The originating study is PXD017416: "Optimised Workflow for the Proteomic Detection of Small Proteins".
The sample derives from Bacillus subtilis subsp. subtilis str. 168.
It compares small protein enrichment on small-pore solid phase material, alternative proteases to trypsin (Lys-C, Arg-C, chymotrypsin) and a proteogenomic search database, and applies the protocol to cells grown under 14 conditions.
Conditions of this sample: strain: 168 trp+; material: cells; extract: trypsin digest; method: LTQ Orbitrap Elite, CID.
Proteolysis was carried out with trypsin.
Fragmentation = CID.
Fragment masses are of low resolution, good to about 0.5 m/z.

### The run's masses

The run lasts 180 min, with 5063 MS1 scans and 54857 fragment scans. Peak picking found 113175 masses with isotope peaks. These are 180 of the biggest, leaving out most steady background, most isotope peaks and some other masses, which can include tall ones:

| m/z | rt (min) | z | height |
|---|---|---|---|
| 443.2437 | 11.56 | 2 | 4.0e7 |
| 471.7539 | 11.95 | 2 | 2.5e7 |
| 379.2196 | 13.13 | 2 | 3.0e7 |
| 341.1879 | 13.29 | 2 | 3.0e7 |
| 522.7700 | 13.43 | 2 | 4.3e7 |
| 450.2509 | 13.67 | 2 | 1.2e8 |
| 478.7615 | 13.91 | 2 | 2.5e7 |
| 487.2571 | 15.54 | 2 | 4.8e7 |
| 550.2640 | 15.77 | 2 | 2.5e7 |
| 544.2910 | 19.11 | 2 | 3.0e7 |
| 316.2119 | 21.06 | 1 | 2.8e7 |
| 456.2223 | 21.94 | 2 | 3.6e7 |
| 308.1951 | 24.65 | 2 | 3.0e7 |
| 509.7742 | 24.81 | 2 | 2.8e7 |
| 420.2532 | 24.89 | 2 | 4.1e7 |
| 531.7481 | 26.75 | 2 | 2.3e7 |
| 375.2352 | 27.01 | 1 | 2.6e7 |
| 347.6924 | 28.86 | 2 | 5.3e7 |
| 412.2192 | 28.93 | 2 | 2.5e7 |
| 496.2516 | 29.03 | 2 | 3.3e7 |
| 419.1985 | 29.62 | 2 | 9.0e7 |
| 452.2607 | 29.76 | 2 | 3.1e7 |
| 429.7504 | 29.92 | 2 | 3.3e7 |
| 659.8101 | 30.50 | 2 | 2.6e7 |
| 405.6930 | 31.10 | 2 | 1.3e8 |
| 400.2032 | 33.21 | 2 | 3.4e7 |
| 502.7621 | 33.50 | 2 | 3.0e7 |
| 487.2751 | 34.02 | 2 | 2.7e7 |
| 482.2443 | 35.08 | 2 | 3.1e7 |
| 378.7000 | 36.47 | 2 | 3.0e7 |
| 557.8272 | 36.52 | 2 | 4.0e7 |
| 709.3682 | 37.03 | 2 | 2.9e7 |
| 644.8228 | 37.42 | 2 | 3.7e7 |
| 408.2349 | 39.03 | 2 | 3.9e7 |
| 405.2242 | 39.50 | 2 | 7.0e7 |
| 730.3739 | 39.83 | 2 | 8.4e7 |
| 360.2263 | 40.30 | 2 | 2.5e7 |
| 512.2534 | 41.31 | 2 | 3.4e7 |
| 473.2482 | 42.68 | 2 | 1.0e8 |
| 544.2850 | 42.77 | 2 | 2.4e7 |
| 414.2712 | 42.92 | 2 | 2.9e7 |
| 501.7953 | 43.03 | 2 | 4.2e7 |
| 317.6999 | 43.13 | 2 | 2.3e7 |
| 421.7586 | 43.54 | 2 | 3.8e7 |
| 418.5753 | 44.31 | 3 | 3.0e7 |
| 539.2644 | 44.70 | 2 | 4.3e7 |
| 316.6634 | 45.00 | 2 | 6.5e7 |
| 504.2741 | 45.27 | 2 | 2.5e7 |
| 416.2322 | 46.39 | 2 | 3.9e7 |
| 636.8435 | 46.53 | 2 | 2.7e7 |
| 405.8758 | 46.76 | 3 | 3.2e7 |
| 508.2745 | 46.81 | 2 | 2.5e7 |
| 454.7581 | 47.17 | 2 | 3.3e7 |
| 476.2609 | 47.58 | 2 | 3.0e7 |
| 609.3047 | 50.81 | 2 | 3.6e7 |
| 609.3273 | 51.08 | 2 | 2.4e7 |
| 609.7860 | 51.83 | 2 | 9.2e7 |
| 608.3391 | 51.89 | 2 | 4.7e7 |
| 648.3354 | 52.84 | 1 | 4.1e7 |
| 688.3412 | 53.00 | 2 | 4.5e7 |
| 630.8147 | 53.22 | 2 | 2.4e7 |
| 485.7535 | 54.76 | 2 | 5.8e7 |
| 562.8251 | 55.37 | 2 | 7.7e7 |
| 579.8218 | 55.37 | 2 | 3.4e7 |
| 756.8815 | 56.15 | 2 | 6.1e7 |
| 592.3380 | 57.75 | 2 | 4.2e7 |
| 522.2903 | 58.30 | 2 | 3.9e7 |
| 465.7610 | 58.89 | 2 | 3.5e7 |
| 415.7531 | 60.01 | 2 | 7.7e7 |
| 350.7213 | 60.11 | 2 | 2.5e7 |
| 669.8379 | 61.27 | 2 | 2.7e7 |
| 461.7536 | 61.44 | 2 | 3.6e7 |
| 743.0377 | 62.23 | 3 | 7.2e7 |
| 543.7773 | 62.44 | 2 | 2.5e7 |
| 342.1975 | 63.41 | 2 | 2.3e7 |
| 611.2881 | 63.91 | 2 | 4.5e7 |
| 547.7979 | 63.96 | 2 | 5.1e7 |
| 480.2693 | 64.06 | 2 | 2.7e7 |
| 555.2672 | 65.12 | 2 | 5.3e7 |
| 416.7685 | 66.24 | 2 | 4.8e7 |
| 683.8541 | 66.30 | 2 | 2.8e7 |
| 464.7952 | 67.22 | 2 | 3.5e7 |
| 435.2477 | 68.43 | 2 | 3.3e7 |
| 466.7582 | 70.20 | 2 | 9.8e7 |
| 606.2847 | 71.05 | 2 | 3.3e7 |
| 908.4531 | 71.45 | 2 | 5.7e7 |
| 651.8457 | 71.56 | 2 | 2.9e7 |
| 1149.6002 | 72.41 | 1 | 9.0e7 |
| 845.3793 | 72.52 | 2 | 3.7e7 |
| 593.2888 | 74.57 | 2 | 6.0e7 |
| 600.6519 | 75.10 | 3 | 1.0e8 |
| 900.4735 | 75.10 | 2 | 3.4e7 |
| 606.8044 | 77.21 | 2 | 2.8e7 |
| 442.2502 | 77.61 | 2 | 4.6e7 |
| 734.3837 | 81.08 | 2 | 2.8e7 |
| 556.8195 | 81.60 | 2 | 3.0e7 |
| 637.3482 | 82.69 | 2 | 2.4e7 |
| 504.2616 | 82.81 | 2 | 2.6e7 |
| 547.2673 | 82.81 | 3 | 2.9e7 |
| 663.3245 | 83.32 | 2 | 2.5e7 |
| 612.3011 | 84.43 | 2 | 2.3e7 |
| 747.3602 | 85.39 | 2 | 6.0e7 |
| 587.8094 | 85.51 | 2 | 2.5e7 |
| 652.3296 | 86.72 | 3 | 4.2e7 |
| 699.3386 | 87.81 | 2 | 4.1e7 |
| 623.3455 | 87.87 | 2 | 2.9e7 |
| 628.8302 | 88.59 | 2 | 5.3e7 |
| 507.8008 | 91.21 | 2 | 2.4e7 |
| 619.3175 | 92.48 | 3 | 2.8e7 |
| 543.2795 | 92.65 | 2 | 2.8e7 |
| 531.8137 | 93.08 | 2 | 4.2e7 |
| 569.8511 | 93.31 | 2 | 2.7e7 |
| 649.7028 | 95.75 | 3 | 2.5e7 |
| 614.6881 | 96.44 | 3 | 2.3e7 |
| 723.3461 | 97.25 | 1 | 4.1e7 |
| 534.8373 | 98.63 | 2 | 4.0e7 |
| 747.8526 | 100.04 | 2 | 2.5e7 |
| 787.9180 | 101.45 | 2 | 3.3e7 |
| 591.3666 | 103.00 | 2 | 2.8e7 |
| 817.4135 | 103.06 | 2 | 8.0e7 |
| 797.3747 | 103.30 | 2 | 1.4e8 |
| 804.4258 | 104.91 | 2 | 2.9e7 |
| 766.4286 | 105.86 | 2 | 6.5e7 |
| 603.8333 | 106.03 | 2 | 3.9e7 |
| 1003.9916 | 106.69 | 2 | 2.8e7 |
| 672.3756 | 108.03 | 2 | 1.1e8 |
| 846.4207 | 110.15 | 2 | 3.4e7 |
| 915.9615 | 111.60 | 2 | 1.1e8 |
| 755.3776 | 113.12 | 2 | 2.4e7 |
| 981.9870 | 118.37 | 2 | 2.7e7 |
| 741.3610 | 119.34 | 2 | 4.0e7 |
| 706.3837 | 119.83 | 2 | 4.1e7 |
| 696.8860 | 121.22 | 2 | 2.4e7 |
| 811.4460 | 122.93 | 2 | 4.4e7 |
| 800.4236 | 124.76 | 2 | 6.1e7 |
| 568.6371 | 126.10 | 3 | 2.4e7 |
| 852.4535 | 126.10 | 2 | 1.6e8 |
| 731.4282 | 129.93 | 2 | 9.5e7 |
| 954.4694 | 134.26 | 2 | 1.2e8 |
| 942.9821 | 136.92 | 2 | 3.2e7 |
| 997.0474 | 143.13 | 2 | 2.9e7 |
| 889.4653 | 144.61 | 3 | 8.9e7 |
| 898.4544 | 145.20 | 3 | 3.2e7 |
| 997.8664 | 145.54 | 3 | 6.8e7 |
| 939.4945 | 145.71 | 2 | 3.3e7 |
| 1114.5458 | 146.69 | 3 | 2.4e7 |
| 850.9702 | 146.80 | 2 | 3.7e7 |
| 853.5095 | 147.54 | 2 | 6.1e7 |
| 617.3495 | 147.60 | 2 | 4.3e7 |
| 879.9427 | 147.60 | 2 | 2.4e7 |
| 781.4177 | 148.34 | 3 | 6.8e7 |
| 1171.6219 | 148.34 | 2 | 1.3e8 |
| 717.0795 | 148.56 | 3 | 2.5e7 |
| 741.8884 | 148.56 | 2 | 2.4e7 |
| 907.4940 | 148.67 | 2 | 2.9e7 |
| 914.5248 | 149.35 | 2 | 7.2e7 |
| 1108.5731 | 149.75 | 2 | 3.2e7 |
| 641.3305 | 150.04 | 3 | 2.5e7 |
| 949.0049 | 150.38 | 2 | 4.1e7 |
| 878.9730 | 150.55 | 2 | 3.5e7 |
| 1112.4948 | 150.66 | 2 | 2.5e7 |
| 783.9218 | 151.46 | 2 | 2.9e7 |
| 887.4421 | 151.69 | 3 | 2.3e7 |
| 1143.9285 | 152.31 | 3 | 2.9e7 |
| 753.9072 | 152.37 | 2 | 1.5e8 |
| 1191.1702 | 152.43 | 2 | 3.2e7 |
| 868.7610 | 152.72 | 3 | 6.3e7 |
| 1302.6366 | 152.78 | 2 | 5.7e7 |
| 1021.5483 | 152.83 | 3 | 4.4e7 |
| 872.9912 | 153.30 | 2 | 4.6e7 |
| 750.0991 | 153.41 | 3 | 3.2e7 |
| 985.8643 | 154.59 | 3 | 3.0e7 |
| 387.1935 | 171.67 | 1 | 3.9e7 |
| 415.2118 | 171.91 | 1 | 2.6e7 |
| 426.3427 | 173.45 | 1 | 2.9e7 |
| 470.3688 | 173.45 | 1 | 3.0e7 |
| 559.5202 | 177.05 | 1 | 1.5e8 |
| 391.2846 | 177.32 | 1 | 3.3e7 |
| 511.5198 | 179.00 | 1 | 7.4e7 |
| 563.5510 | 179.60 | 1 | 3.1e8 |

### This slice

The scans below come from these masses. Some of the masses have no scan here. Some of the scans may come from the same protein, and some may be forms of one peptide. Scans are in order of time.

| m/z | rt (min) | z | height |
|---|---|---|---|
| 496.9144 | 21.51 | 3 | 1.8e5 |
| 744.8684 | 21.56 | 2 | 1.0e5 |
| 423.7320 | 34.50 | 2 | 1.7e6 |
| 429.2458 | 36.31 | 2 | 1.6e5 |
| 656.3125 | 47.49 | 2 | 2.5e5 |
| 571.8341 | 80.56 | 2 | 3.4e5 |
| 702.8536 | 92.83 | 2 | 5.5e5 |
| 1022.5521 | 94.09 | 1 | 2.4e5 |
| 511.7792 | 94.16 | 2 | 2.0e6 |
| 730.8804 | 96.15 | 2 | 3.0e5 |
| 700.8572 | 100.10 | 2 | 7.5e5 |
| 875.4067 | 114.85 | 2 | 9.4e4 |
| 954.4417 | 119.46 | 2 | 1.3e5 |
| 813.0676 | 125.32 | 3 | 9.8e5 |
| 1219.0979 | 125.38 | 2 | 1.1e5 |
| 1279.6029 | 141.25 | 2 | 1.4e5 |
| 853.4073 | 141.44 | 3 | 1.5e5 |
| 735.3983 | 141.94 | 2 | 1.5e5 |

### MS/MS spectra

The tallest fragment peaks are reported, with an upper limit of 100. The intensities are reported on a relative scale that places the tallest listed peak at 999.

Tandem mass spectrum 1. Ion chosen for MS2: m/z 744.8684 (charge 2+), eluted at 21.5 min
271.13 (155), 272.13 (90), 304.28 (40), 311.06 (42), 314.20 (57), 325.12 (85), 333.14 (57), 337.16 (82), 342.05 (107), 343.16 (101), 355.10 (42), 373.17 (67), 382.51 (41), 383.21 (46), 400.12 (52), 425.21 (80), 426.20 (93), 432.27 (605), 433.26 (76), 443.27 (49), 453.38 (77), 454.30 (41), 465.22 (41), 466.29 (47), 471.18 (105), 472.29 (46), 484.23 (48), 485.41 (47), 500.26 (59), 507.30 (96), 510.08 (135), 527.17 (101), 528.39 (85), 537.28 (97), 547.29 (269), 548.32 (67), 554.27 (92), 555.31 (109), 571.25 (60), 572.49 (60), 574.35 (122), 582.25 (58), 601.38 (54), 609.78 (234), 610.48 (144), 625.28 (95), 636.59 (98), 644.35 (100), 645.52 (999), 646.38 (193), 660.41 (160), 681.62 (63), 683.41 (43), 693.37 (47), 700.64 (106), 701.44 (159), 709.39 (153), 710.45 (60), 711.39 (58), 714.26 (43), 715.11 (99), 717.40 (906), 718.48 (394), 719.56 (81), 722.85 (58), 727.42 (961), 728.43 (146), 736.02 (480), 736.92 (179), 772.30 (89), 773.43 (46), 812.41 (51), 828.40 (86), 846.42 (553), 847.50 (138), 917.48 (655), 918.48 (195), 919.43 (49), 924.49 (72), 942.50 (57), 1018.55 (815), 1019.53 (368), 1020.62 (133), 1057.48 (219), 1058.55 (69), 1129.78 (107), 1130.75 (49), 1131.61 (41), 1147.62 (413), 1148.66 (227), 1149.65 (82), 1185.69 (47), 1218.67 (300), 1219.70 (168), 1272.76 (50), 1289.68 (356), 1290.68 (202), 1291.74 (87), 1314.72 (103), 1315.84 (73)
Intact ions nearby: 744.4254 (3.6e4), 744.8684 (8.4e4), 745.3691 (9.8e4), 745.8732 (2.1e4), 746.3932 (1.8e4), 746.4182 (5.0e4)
Proposed peptide: AQAAETAEGIDKER
Probability: 0.99
Marked peaks:
271.13 → b3
304.28 → y2
314.20 → a4
325.12 → b4-NH3
342.05 → b4
432.27 → y3
433.26 → y3 isotope
443.27 → a5
471.18 → b5
472.29 → b5 isotope
547.29 → y4
548.32 → y4 isotope
554.27 → b6-H2O
555.31 → b6-NH3
574.35 → y10++
609.78 → y11++
625.28 → b7-H2O
645.52 → y12++
660.41 → y5
709.39 → y13++
717.40 → y6
718.48 → y6 isotope
736.02 → prec-H2O++
772.30 → b8
773.43 → b8 isotope
812.41 → b9-NH3
828.40 → y7-H2O
846.42 → y7
847.50 → y7 isotope
917.48 → y8
918.48 → y8 isotope
924.49 → b10-H2O
942.50 → b10
1018.55 → y9
1019.53 → y9 isotope
1057.48 → b11
1058.55 → b11 isotope
1147.62 → y10
1148.66 → y10 isotope
1185.69 → b12
1218.67 → y11
1219.70 → y11 isotope
1289.68 → y12
1290.68 → y12 isotope
1314.72 → b13
1315.84 → b13 isotope

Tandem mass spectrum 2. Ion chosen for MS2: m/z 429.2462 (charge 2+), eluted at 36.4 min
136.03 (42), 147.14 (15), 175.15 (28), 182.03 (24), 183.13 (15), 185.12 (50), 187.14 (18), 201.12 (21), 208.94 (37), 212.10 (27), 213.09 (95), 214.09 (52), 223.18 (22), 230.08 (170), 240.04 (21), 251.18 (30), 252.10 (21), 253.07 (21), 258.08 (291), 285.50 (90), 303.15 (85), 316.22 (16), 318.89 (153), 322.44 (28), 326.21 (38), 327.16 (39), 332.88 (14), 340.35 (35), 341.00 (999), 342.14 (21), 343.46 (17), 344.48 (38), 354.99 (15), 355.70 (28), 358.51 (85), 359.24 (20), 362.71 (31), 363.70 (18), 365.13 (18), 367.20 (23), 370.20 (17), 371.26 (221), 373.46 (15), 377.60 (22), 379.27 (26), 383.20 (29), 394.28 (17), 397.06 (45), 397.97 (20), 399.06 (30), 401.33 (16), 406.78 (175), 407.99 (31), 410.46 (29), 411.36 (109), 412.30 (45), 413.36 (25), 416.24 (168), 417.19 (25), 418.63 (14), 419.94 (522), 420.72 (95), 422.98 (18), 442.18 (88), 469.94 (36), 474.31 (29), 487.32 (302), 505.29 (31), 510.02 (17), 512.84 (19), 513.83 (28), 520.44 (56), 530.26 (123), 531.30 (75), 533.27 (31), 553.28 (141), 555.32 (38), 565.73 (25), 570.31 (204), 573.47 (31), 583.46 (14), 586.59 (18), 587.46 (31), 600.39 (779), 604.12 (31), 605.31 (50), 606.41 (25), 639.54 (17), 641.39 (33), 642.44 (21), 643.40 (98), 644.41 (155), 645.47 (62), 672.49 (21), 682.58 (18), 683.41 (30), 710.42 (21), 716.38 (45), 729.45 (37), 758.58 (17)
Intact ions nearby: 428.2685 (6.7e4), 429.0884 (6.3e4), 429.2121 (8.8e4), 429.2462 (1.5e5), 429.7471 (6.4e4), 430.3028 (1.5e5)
Proposed peptide: [Carbamidomethyl]-AELALQR
Probability: 0.85
Marked peaks:
175.15 → y1
230.08 → a2
240.04 → b2-H2O
258.08 → b2
303.15 → y2
371.26 → b3
416.24 → y3
417.19 → y3 isotope
419.94 → prec-H2O++
442.18 → b4
487.32 → y4
555.32 → b5
600.39 → y5
683.41 → b6
729.45 → y6

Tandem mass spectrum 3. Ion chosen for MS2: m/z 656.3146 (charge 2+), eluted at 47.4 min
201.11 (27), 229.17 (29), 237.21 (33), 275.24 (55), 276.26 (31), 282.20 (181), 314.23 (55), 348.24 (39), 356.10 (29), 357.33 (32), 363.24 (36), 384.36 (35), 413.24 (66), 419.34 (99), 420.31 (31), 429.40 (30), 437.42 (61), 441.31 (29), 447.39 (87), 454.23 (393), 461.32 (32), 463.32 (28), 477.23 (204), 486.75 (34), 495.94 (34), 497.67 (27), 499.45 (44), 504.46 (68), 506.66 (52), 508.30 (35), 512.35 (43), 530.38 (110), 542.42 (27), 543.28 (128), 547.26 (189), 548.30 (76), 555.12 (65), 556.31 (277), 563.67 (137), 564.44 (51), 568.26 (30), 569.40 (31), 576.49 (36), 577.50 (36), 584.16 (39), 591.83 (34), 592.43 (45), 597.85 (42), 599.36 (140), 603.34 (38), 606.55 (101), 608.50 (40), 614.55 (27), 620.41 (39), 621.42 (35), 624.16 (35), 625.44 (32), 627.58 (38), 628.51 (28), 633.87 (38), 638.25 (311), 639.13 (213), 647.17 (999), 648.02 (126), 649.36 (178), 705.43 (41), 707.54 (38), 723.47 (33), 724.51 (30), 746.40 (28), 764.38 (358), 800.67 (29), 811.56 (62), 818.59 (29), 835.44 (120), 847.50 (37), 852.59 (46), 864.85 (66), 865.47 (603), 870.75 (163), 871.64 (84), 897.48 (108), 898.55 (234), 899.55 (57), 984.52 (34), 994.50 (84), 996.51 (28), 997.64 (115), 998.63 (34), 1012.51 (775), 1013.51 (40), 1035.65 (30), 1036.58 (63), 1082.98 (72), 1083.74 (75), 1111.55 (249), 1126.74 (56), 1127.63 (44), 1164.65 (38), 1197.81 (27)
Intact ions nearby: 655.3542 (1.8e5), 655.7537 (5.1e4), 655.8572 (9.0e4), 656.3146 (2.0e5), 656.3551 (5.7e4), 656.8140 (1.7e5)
Proposed peptide: VTVFTDGDGGTSR
Probability: 0.99
Marked peaks:
201.11 → b2
282.20 → b3-H2O
363.24 → y3
419.34 → a4
420.31 → y4
429.40 → b4-H2O
447.39 → b4
477.23 → y5
530.38 → b5-H2O
547.26 → y11-H2O++
556.31 → y11++
647.17 → prec-H2O++
649.36 → y7
746.40 → y8-H2O
764.38 → y8
835.44 → b8
847.50 → y9-H2O
865.47 → y9
994.50 → y10-H2O
1012.51 → y10
1013.51 → y10 isotope
1111.55 → y11

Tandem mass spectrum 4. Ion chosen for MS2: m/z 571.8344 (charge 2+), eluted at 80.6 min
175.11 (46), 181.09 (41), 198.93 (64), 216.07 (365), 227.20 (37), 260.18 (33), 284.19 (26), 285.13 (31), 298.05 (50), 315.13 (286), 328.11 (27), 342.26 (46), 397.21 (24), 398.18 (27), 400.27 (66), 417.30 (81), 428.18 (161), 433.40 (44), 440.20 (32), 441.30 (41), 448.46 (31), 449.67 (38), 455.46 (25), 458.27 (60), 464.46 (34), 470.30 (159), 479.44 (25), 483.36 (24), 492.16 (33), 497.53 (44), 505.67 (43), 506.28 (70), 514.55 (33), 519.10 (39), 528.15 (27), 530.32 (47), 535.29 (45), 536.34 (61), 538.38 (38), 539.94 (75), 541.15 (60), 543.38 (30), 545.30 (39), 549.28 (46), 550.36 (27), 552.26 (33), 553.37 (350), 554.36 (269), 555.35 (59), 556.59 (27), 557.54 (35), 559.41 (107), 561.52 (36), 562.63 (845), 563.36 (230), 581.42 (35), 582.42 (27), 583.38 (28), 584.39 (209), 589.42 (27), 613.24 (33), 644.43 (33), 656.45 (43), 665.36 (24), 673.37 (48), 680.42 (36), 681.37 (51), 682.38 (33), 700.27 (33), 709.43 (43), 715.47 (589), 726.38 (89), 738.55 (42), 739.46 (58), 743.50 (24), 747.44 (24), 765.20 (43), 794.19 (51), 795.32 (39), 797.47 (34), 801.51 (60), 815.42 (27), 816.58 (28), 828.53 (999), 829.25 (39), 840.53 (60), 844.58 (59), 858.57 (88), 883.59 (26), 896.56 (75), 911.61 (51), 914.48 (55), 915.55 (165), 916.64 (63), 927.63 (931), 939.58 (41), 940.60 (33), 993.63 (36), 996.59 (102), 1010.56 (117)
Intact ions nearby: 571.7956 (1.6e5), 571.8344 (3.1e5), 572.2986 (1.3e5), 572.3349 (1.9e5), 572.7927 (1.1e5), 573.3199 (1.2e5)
Proposed peptide: SQVIMNPLLK
Probability: 0.99
Marked peaks:
216.07 → b2
260.18 → y2
315.13 → b3
400.27 → a4
428.18 → b4
470.30 → y4
559.41 → b5
562.63 → prec-H2O++
584.39 → y5
673.37 → b6
715.47 → y6
828.53 → y7
883.59 → b8
927.63 → y8
996.59 → b9

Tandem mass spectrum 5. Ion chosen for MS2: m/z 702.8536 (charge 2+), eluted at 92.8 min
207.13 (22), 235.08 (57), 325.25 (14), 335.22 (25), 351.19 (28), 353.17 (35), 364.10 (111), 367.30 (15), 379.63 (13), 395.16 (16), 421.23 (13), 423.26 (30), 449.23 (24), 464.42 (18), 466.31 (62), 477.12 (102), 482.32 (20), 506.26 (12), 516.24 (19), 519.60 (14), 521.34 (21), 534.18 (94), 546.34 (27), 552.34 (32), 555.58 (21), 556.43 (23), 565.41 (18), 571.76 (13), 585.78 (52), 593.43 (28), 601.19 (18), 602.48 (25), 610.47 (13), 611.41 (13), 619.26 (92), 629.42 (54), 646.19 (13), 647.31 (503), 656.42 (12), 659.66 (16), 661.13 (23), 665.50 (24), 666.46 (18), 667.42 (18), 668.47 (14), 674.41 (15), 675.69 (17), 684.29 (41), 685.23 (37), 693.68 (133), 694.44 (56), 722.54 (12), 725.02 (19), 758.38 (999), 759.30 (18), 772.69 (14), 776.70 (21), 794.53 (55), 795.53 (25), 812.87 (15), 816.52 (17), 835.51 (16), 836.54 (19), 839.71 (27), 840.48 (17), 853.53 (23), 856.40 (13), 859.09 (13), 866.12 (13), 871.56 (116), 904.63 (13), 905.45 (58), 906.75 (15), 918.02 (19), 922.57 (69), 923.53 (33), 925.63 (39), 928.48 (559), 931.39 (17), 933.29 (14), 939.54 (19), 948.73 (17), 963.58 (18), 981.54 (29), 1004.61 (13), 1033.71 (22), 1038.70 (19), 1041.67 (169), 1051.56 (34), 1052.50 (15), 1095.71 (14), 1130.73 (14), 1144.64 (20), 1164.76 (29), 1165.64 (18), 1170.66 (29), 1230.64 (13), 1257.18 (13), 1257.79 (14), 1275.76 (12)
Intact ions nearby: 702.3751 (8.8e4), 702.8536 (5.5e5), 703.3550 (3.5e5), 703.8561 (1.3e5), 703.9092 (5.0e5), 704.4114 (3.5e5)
Proposed peptide: AYEIGLPDEELR
Probability: 0.99
Marked peaks:
207.13 → a2
235.08 → b2
364.10 → b3
449.23 → a4
477.12 → b4
521.34 → y9++
534.18 → b5
546.34 → y4
585.78 → y10++
619.26 → a6
629.42 → b6-H2O
647.31 → b6
693.68 → prec-H2O++
758.38 → y6
759.30 → y6 isotope
853.53 → y7-H2O
871.56 → y7
928.48 → y8
1041.67 → y9
1170.66 → y10

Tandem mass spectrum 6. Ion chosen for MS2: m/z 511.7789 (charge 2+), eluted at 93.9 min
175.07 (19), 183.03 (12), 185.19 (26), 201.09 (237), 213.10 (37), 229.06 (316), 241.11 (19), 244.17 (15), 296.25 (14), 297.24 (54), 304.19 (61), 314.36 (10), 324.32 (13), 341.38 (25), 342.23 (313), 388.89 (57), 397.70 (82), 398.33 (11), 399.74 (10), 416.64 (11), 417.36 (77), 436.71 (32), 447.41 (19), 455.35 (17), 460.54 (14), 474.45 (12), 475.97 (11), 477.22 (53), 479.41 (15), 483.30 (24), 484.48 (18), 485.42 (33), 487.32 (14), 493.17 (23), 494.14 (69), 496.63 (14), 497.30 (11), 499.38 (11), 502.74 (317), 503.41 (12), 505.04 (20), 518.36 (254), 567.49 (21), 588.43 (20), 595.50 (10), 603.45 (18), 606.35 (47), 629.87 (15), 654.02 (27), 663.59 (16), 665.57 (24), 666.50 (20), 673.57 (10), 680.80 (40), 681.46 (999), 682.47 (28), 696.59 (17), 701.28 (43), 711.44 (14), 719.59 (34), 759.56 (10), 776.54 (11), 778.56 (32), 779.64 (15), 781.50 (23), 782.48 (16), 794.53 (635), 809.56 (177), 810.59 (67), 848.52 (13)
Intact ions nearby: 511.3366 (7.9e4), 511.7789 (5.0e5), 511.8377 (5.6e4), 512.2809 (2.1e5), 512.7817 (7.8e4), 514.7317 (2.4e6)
Proposed peptide: DLLYTLER
Probability: 0.99
Marked peaks:
201.09 → a2
229.06 → b2
304.19 → y2
341.38 → y5++
342.23 → b3
397.70 → y6++
417.36 → y3
502.74 → prec-H2O++
518.36 → y4
588.43 → b5-H2O
606.35 → b5
681.46 → y5
682.47 → y5 isotope
719.59 → b6
794.53 → y6

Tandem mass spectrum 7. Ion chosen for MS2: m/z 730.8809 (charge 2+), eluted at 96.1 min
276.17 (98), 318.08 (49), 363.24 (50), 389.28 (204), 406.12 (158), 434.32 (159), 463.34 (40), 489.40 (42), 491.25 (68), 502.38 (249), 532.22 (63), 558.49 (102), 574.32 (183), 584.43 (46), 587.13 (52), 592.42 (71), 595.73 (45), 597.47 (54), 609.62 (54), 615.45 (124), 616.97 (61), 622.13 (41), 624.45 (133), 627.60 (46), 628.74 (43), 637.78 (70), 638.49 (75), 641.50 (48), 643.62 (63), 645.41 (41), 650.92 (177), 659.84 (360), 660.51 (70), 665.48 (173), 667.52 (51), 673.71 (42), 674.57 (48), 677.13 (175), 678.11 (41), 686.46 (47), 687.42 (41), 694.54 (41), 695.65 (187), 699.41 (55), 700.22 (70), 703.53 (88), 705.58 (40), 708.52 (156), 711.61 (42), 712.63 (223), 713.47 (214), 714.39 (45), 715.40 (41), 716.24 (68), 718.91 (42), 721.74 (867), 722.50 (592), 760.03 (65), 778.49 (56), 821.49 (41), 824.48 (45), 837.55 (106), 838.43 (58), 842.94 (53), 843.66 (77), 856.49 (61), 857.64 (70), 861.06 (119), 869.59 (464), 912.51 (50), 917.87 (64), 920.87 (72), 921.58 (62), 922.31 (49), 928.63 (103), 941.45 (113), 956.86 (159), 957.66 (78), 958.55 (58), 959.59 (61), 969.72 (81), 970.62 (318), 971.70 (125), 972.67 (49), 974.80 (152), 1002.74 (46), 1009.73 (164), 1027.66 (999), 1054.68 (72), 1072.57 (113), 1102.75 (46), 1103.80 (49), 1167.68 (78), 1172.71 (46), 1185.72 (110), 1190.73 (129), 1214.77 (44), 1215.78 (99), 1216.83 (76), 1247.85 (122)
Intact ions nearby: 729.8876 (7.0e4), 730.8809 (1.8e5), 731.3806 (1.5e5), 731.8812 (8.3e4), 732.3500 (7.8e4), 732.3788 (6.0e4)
Proposed peptide: AAAGYGTFGYLITR
Probability: 0.99
Marked peaks:
276.17 → y2
389.28 → y3
434.32 → b5
463.34 → a6
491.25 → b6
502.38 → y4
574.32 → b7-H2O
592.42 → b7
615.45 → y11-H2O++
624.45 → y11++
650.92 → y12-H2O++
659.84 → y12++
665.48 → y5
695.65 → y13++
721.74 → prec-H2O++
778.49 → b9-H2O
869.59 → y7
941.45 → b10-H2O
959.59 → b10
970.62 → y8
971.70 → y8 isotope
1027.66 → y9
1072.57 → b11
1167.68 → b12-H2O
1172.71 → y10-H2O
1185.72 → b12
1190.73 → y10
1247.85 → y11

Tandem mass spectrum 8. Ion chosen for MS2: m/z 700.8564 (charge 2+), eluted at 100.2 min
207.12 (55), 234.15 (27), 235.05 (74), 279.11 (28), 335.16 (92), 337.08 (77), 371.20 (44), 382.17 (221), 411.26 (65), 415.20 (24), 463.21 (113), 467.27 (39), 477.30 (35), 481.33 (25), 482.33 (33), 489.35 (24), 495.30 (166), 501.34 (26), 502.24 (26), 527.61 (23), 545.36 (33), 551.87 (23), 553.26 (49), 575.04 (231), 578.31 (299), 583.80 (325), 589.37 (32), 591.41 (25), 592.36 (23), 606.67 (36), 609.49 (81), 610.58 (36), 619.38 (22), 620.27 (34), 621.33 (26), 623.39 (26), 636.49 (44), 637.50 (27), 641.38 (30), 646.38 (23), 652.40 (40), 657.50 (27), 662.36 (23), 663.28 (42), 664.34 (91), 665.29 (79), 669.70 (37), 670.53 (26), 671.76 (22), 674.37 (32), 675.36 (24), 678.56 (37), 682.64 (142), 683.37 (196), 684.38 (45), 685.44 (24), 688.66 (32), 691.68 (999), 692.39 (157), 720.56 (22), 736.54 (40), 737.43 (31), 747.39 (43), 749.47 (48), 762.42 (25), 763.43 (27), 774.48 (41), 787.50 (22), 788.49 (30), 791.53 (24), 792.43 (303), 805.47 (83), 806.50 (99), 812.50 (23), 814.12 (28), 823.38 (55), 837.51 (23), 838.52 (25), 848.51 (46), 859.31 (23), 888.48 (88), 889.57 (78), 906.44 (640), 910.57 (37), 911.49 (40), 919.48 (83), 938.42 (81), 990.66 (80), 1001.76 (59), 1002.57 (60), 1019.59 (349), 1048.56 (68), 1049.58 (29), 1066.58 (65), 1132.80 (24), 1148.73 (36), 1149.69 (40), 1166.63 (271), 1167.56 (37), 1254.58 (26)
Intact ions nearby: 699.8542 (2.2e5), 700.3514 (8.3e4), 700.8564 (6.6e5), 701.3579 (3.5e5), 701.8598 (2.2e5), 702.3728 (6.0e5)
Proposed peptide: SFFLNTLDGATSK
Probability: 0.99
Marked peaks:
207.12 → a2
234.15 → y2
235.05 → b2
335.16 → y3
382.17 → b3
463.21 → y5
467.27 → a4
477.30 → b4-H2O
495.30 → b4
575.04 → y11-H2O++
578.31 → y6
583.80 → y11++
609.49 → b5
610.58 → b5 isotope
674.37 → y7-NH3
691.68 → prec-H2O++
774.48 → y8-H2O
792.43 → y8
805.47 → b7-H2O
806.50 → b7-NH3
823.38 → b7
888.48 → y9-H2O
906.44 → y9
938.42 → b8
1002.57 → y10-NH3
1019.59 → y10
1048.56 → b10-H2O
1066.58 → b10
1166.63 → y11
1254.58 → b12

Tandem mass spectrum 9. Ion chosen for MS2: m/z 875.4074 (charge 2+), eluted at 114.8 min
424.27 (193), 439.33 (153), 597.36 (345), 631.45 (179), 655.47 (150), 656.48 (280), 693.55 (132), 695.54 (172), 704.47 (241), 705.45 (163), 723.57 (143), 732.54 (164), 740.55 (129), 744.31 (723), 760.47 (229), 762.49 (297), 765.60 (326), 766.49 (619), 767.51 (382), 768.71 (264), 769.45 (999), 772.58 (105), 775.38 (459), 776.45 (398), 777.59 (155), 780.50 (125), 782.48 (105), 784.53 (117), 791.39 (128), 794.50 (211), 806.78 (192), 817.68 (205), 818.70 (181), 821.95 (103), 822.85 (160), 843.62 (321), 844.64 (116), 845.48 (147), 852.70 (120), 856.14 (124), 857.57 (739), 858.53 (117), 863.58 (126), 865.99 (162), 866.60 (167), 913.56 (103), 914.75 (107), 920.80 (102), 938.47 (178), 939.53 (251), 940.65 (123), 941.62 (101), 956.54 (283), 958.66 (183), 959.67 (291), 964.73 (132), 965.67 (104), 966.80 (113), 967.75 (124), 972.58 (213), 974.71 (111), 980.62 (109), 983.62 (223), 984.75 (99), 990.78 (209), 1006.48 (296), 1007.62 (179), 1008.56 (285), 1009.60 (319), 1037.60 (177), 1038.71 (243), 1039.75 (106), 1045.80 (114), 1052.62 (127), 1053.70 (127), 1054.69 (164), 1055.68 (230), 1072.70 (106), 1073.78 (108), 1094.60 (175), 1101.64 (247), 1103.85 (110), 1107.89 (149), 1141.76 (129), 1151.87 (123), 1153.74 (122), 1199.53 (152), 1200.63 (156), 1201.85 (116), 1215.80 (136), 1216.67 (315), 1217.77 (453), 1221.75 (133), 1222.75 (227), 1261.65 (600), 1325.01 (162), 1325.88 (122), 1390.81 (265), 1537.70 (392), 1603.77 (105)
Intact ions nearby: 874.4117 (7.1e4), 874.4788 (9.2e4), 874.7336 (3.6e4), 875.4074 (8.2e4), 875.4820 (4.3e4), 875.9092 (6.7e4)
Proposed peptide: IVFEC[Carbamidomethyl]EDIFGTYEK
Probability: 0.99
Marked peaks:
439.33 → y3
597.36 → y5
631.45 → b5-H2O or y10++
744.31 → y6
760.47 → b6-H2O or y12-H2O++
769.45 → y12++
857.57 → y7
858.53 → y7 isotope
866.60 → prec-H2O++
972.58 → y8
1006.48 → b8
1007.62 → b8 isotope
1101.64 → y9
1261.65 → y10
1390.81 → y11
1537.70 → y12
1603.77 → b13

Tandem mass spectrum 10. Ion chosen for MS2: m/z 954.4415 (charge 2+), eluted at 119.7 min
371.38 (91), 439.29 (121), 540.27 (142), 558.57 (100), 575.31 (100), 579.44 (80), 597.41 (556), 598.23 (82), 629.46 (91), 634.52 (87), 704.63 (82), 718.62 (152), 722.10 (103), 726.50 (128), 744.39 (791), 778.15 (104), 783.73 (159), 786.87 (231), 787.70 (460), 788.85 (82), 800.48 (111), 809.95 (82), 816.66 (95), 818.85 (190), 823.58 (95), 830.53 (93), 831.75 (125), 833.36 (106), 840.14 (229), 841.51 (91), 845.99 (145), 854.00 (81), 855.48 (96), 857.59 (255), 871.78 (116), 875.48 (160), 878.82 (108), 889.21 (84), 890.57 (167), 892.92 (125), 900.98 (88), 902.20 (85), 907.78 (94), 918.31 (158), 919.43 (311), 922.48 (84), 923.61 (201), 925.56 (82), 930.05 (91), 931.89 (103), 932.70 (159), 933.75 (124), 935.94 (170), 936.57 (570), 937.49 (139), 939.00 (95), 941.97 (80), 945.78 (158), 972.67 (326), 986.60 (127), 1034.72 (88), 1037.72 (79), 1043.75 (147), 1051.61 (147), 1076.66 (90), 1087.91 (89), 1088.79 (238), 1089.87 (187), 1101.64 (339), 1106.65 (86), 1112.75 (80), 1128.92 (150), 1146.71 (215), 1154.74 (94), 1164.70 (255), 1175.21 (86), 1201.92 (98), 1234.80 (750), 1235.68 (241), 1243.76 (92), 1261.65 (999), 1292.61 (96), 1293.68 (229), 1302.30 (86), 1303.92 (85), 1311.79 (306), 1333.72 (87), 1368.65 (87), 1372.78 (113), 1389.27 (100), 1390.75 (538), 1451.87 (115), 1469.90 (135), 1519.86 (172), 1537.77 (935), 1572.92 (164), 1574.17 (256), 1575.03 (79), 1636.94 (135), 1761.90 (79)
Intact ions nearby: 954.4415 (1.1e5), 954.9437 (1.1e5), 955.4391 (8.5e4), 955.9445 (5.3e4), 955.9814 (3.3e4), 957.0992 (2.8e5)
Compared with scan 9, this peptide measures about 158.07 Da heavier. Shared peaks include scan 9's y5, y6, y7, y8, y9, y10, y11 and y12. Shifted by that mass: scan 9's b8 to 1164.70 (b10 here), b13 to 1761.90 (b15 here).
Proposed peptide: ASIVFEC[Carbamidomethyl]EDIFGTYEK
Probability: 0.99
Marked peaks:
371.38 → b4
439.29 → y3
540.27 → y4
579.44 → y5-H2O
597.41 → y5
598.23 → y5 isotope
629.46 → b6-H2O
726.50 → y6-H2O
744.39 → y6
857.59 → y7
936.57 → b8
937.49 → b8 isotope
945.78 → prec-H2O++
972.67 → y8
1051.61 → b9
1101.64 → y9
1146.71 → b10-H2O
1164.70 → b10
1261.65 → y10
1293.68 → b11-H2O
1311.79 → b11
1368.65 → b12
1390.75 → y11
1451.87 → b13-H2O
1469.90 → b13
1537.77 → y12
1636.94 → y13
1761.90 → b15

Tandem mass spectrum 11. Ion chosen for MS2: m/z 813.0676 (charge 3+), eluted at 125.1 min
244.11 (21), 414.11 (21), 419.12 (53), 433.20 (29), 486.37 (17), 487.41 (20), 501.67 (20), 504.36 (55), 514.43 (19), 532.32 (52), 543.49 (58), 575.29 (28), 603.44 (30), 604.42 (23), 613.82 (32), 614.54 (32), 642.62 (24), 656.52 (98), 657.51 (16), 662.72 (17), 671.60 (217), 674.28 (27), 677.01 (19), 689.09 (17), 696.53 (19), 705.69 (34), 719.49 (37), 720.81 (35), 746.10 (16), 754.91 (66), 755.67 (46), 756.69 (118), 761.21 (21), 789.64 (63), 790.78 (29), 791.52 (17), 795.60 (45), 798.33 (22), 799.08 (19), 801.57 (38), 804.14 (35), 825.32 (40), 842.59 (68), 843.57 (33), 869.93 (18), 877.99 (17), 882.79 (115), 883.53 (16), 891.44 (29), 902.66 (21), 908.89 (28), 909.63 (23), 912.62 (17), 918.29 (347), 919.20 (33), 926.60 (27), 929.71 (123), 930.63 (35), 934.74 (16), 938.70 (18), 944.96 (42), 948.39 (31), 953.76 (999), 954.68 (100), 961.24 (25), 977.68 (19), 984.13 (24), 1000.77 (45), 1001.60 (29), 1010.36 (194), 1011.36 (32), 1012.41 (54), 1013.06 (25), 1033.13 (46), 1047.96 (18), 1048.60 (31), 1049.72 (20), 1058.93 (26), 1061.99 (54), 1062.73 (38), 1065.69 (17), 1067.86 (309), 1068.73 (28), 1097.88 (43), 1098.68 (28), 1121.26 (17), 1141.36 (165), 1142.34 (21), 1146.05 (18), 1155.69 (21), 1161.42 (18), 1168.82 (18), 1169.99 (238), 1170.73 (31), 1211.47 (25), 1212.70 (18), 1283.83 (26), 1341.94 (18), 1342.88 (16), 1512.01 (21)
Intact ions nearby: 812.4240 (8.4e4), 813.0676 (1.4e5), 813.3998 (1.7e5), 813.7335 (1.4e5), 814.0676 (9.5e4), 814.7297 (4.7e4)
Proposed peptide: VGFDIAADHPMGPEASWLEVAPK
Probability: 0.99
Marked peaks:
532.32 → b5
543.49 → y5
603.44 → b6
642.62 → y12++
656.52 → y6
657.51 → y6 isotope
719.49 → b14++
756.69 → y14++
842.59 → y7
843.57 → y7 isotope
882.79 → y16++ or b17-H2O++
918.29 → y17++
926.60 → b9
929.71 → y8
930.63 → y8 isotope
953.76 → y18++
1000.77 → y9
1001.60 → y9 isotope
1010.36 → y19++
1067.86 → y20++
1097.88 → b21++
1141.36 → y21++
1169.99 → y22++
1283.83 → y12
1512.01 → y14

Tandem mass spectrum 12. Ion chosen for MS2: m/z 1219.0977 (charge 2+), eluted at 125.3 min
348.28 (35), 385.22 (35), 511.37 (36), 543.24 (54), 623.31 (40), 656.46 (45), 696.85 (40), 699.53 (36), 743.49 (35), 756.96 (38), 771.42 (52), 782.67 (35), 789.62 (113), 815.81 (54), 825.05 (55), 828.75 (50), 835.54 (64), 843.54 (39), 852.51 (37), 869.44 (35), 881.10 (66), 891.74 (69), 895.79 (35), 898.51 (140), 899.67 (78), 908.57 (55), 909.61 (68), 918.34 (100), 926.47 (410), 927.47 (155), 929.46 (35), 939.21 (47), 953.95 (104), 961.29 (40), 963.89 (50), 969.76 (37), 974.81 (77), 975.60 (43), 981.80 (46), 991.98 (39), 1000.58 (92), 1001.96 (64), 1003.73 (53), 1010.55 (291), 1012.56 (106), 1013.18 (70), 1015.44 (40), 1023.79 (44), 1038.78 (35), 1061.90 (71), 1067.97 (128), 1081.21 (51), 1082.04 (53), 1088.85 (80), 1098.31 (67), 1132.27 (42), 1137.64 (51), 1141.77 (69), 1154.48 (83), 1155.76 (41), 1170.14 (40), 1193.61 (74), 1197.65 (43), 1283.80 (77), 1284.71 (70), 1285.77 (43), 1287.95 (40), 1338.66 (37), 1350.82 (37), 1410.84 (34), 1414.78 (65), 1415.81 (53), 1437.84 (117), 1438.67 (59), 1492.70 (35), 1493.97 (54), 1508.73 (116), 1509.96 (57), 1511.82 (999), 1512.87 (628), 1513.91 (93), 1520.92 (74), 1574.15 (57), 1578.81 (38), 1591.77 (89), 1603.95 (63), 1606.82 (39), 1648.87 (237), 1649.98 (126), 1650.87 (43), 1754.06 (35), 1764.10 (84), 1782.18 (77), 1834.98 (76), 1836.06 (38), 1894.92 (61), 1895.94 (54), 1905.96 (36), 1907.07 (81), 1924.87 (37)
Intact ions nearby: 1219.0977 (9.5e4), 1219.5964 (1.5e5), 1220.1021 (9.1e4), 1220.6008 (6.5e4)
The same neutral mass as scan 11, in a different charge state and at about the same time. The peaks in common include scan 11's y5, y8, y9, y12, y14, y17++, y18++ and y20++.
Proposed peptide: VGFDIAADHPMGPEASWLEVAPK
Probability: 0.99
Marked peaks:
543.24 → y5
771.42 → b8-H2O
789.62 → b8
898.51 → a9
908.57 → b9-H2O
918.34 → y17++
926.47 → b9
927.47 → b9 isotope
929.46 → y8
953.95 → y18++
1000.58 → y9
1012.56 → b19++
1067.97 → y20++
1088.85 → b21-H2O++
1154.48 → b11
1193.61 → b12-H2O
1283.80 → y12
1284.71 → y12 isotope
1414.78 → y13
1415.81 → y13 isotope
1437.84 → b14
1438.67 → b14 isotope
1508.73 → b15
1511.82 → y14
1512.87 → y14 isotope
1648.87 → y15
1649.98 → y15 isotope
1764.10 → y16
1834.98 → y17
1836.06 → y17 isotope
1894.92 → b18
1895.94 → b18 isotope
1905.96 → y18

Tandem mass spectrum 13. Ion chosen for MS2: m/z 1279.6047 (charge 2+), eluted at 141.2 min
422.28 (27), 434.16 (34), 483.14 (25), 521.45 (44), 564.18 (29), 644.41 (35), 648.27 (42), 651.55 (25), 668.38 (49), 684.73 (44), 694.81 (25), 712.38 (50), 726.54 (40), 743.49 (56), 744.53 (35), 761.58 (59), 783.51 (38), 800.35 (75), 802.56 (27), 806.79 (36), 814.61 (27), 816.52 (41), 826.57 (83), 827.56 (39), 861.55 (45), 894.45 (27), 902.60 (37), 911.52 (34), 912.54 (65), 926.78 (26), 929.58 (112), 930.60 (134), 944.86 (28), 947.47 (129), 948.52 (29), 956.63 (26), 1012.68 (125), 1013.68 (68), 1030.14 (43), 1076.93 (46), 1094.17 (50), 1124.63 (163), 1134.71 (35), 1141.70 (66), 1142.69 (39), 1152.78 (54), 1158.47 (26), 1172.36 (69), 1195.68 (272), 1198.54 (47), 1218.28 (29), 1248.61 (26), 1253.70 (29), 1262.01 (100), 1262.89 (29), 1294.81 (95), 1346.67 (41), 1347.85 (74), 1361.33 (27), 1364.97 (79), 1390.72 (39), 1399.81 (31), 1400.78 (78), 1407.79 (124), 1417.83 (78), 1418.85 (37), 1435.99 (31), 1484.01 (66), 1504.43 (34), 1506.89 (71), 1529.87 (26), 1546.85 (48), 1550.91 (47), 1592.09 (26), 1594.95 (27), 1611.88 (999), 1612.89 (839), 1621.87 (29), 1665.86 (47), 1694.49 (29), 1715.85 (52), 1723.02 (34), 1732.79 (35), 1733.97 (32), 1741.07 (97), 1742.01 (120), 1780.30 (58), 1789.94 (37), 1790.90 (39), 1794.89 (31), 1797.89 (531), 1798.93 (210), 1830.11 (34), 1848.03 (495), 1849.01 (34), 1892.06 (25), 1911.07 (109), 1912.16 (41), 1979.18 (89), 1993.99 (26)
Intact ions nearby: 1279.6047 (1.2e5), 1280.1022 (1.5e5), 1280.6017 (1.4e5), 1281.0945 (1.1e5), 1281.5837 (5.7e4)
Proposed peptide: TNGVEFLGEPNQMEWGTFVQFK
Probability: 0.99
Marked peaks:
422.28 → y3
521.45 → y4
651.55 → y5-NH3
668.38 → y5
743.49 → b7-H2O
761.58 → b7
826.57 → y7
827.56 → y7 isotope
929.58 → b9-H2O
930.60 → b9-NH3
947.47 → b9
948.52 → b9 isotope
1012.68 → y8
1013.68 → y8 isotope
1094.17 → y18++
1124.63 → y9-NH3
1399.81 → b13-H2O
1417.83 → b13
1418.85 → b13 isotope
1529.87 → b14-NH3
1546.85 → b14
1611.88 → y13
1612.89 → y13 isotope
1715.85 → b15-NH3
1732.79 → b15
1733.97 → b15 isotope
1741.07 → y14
1742.01 → y14 isotope
1789.94 → b16
1790.90 → b16 isotope
1797.89 → y15
1798.93 → y15 isotope
1911.07 → y16
1912.16 → y16 isotope

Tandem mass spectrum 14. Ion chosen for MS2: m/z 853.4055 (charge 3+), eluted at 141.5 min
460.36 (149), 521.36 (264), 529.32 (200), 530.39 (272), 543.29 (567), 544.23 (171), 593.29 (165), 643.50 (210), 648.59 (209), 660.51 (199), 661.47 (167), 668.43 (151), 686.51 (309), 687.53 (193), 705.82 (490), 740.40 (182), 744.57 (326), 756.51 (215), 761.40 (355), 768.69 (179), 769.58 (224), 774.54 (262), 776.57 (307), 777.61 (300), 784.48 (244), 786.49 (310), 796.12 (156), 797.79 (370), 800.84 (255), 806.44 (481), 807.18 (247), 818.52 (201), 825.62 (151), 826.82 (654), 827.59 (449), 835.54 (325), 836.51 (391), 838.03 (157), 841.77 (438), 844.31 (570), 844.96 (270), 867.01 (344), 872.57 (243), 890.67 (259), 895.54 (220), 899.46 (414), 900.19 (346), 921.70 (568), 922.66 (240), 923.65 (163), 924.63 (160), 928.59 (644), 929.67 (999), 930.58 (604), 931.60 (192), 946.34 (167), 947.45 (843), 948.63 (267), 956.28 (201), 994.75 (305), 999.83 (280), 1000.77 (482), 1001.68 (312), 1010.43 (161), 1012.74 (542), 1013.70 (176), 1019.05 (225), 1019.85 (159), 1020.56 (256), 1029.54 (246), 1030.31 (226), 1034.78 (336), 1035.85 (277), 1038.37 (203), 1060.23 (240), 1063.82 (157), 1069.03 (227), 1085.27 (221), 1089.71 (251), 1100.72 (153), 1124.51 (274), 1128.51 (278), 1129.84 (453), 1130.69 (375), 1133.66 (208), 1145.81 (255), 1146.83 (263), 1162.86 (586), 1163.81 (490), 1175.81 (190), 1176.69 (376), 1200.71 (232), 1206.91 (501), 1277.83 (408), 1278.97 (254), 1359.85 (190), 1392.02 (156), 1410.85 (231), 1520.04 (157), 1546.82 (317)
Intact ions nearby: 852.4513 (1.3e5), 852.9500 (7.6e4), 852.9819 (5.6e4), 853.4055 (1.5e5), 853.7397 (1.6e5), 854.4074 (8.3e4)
The same neutral mass as scan 13, at another charge and at about the same time. The peaks in common include scan 13's b7, b9, b14, y4, y5 and y8.
Proposed peptide: TNGVEFLGEPNQMEWGTFVQFK
Probability: 0.90
Marked peaks:
521.36 → y4
648.59 → b6
668.43 → y5
761.40 → b7
769.58 → y6
806.44 → y13++
818.52 → b8
867.01 → b15++
895.54 → b16++
899.46 → y15++
946.34 → b17++
947.45 → b9
948.63 → b9 isotope
956.28 → y16++
1012.74 → y8
1013.70 → y8 isotope
1029.54 → y17++
1060.23 → b19-H2O++
1069.03 → b19++
1206.91 → b21++
1546.82 → b14

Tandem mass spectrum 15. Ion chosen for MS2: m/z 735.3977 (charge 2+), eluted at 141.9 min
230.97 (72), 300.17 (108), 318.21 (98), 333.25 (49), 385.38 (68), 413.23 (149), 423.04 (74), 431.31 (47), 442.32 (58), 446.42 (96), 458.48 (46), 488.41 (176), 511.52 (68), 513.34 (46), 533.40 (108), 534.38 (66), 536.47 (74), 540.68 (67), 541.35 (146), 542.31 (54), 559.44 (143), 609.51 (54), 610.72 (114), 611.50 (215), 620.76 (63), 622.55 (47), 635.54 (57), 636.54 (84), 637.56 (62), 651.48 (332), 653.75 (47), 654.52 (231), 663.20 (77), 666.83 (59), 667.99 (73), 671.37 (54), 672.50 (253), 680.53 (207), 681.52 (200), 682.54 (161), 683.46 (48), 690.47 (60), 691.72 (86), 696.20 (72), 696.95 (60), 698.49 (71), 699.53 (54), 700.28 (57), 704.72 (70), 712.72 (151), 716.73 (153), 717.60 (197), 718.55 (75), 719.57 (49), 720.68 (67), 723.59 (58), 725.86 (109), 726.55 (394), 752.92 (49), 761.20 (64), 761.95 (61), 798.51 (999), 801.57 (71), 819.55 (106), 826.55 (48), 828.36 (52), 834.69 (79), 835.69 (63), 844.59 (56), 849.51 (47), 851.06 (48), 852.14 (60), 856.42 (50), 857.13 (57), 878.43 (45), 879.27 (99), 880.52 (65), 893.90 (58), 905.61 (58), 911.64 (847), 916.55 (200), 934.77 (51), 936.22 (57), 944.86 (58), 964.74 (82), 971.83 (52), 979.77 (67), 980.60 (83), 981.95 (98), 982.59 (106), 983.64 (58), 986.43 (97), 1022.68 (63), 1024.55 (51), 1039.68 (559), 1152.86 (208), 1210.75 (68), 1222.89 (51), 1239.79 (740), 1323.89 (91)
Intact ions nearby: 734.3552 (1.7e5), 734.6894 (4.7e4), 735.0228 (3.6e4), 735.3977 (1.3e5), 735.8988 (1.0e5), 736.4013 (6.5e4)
Proposed peptide: TESLQIFYDLLK
Probability: 0.99
Marked peaks:
300.17 → b3-H2O
318.21 → b3
413.23 → b4-H2O
431.31 → b4
488.41 → y4
541.35 → b5-H2O
559.44 → b5
611.50 → y10-H2O++
651.48 → y5
654.52 → b6-H2O
672.50 → b6
726.55 → prec-H2O++
798.51 → y6
801.57 → b7-H2O
819.55 → b7
911.64 → y7
982.59 → b8
983.64 → b8 isotope
1022.68 → y8-NH3
1039.68 → y8
1152.86 → y9
1210.75 → b10
1239.79 → y10
1323.89 → b11

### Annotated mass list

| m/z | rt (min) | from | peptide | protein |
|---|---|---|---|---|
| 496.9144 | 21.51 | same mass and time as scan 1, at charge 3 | AQAAETAEGIDKER | atpC |
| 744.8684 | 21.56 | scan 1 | AQAAETAEGIDKER | atpC |
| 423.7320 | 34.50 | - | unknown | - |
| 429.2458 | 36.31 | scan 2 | [Carbamidomethyl]-AELALQR | atpC |
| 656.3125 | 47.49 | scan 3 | VTVFTDGDGGTSR | yjoB |
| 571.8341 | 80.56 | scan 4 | SQVIMNPLLK | yjoB |
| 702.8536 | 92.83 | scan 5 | AYEIGLPDEELR | yjoB |
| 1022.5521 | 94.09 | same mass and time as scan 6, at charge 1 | DLLYTLER | ylaN |
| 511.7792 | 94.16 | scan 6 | DLLYTLER | ylaN |
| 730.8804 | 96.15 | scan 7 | AAAGYGTFGYLITR | yjoB |
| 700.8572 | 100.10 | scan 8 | SFFLNTLDGATSK | yjoB |
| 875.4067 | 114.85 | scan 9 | IVFEC[Carbamidomethyl]EDIFGTYEK | yetH |
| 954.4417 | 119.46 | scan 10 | ASIVFEC[Carbamidomethyl]EDIFGTYEK | yetH |
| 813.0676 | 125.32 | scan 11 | VGFDIAADHPMGPEASWLEVAPK | yetH |
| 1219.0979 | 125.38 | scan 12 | VGFDIAADHPMGPEASWLEVAPK | yetH |
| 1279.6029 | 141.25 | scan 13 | TNGVEFLGEPNQMEWGTFVQFK | yetH |
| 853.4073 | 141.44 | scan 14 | TNGVEFLGEPNQMEWGTFVQFK | yetH |
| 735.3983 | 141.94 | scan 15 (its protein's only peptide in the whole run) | TESLQIFYDLLK | holA (rests on one peptide) |

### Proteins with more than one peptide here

- Scans 1 and 2: 2 peptides of ATP synthase epsilon chain (atpC, P37812). These scans cover residues 79-92 and 116-122 of its 132 residues.
- Scans 3, 4, 5, 7 and 8: 5 peptides of Uncharacterized ATPase YjoB (yjoB, O34703). These scans cover residues 18-31, 161-173, 185-194, 291-303 and 332-343 of its 423 residues.
- Scans 9, 10, 11, 12, 13 and 14: 4 peptides of Uncharacterized protein YetH (yetH, O31535). These scans cover residues 26-48, 70-85 and 88-109 of its 120 residues.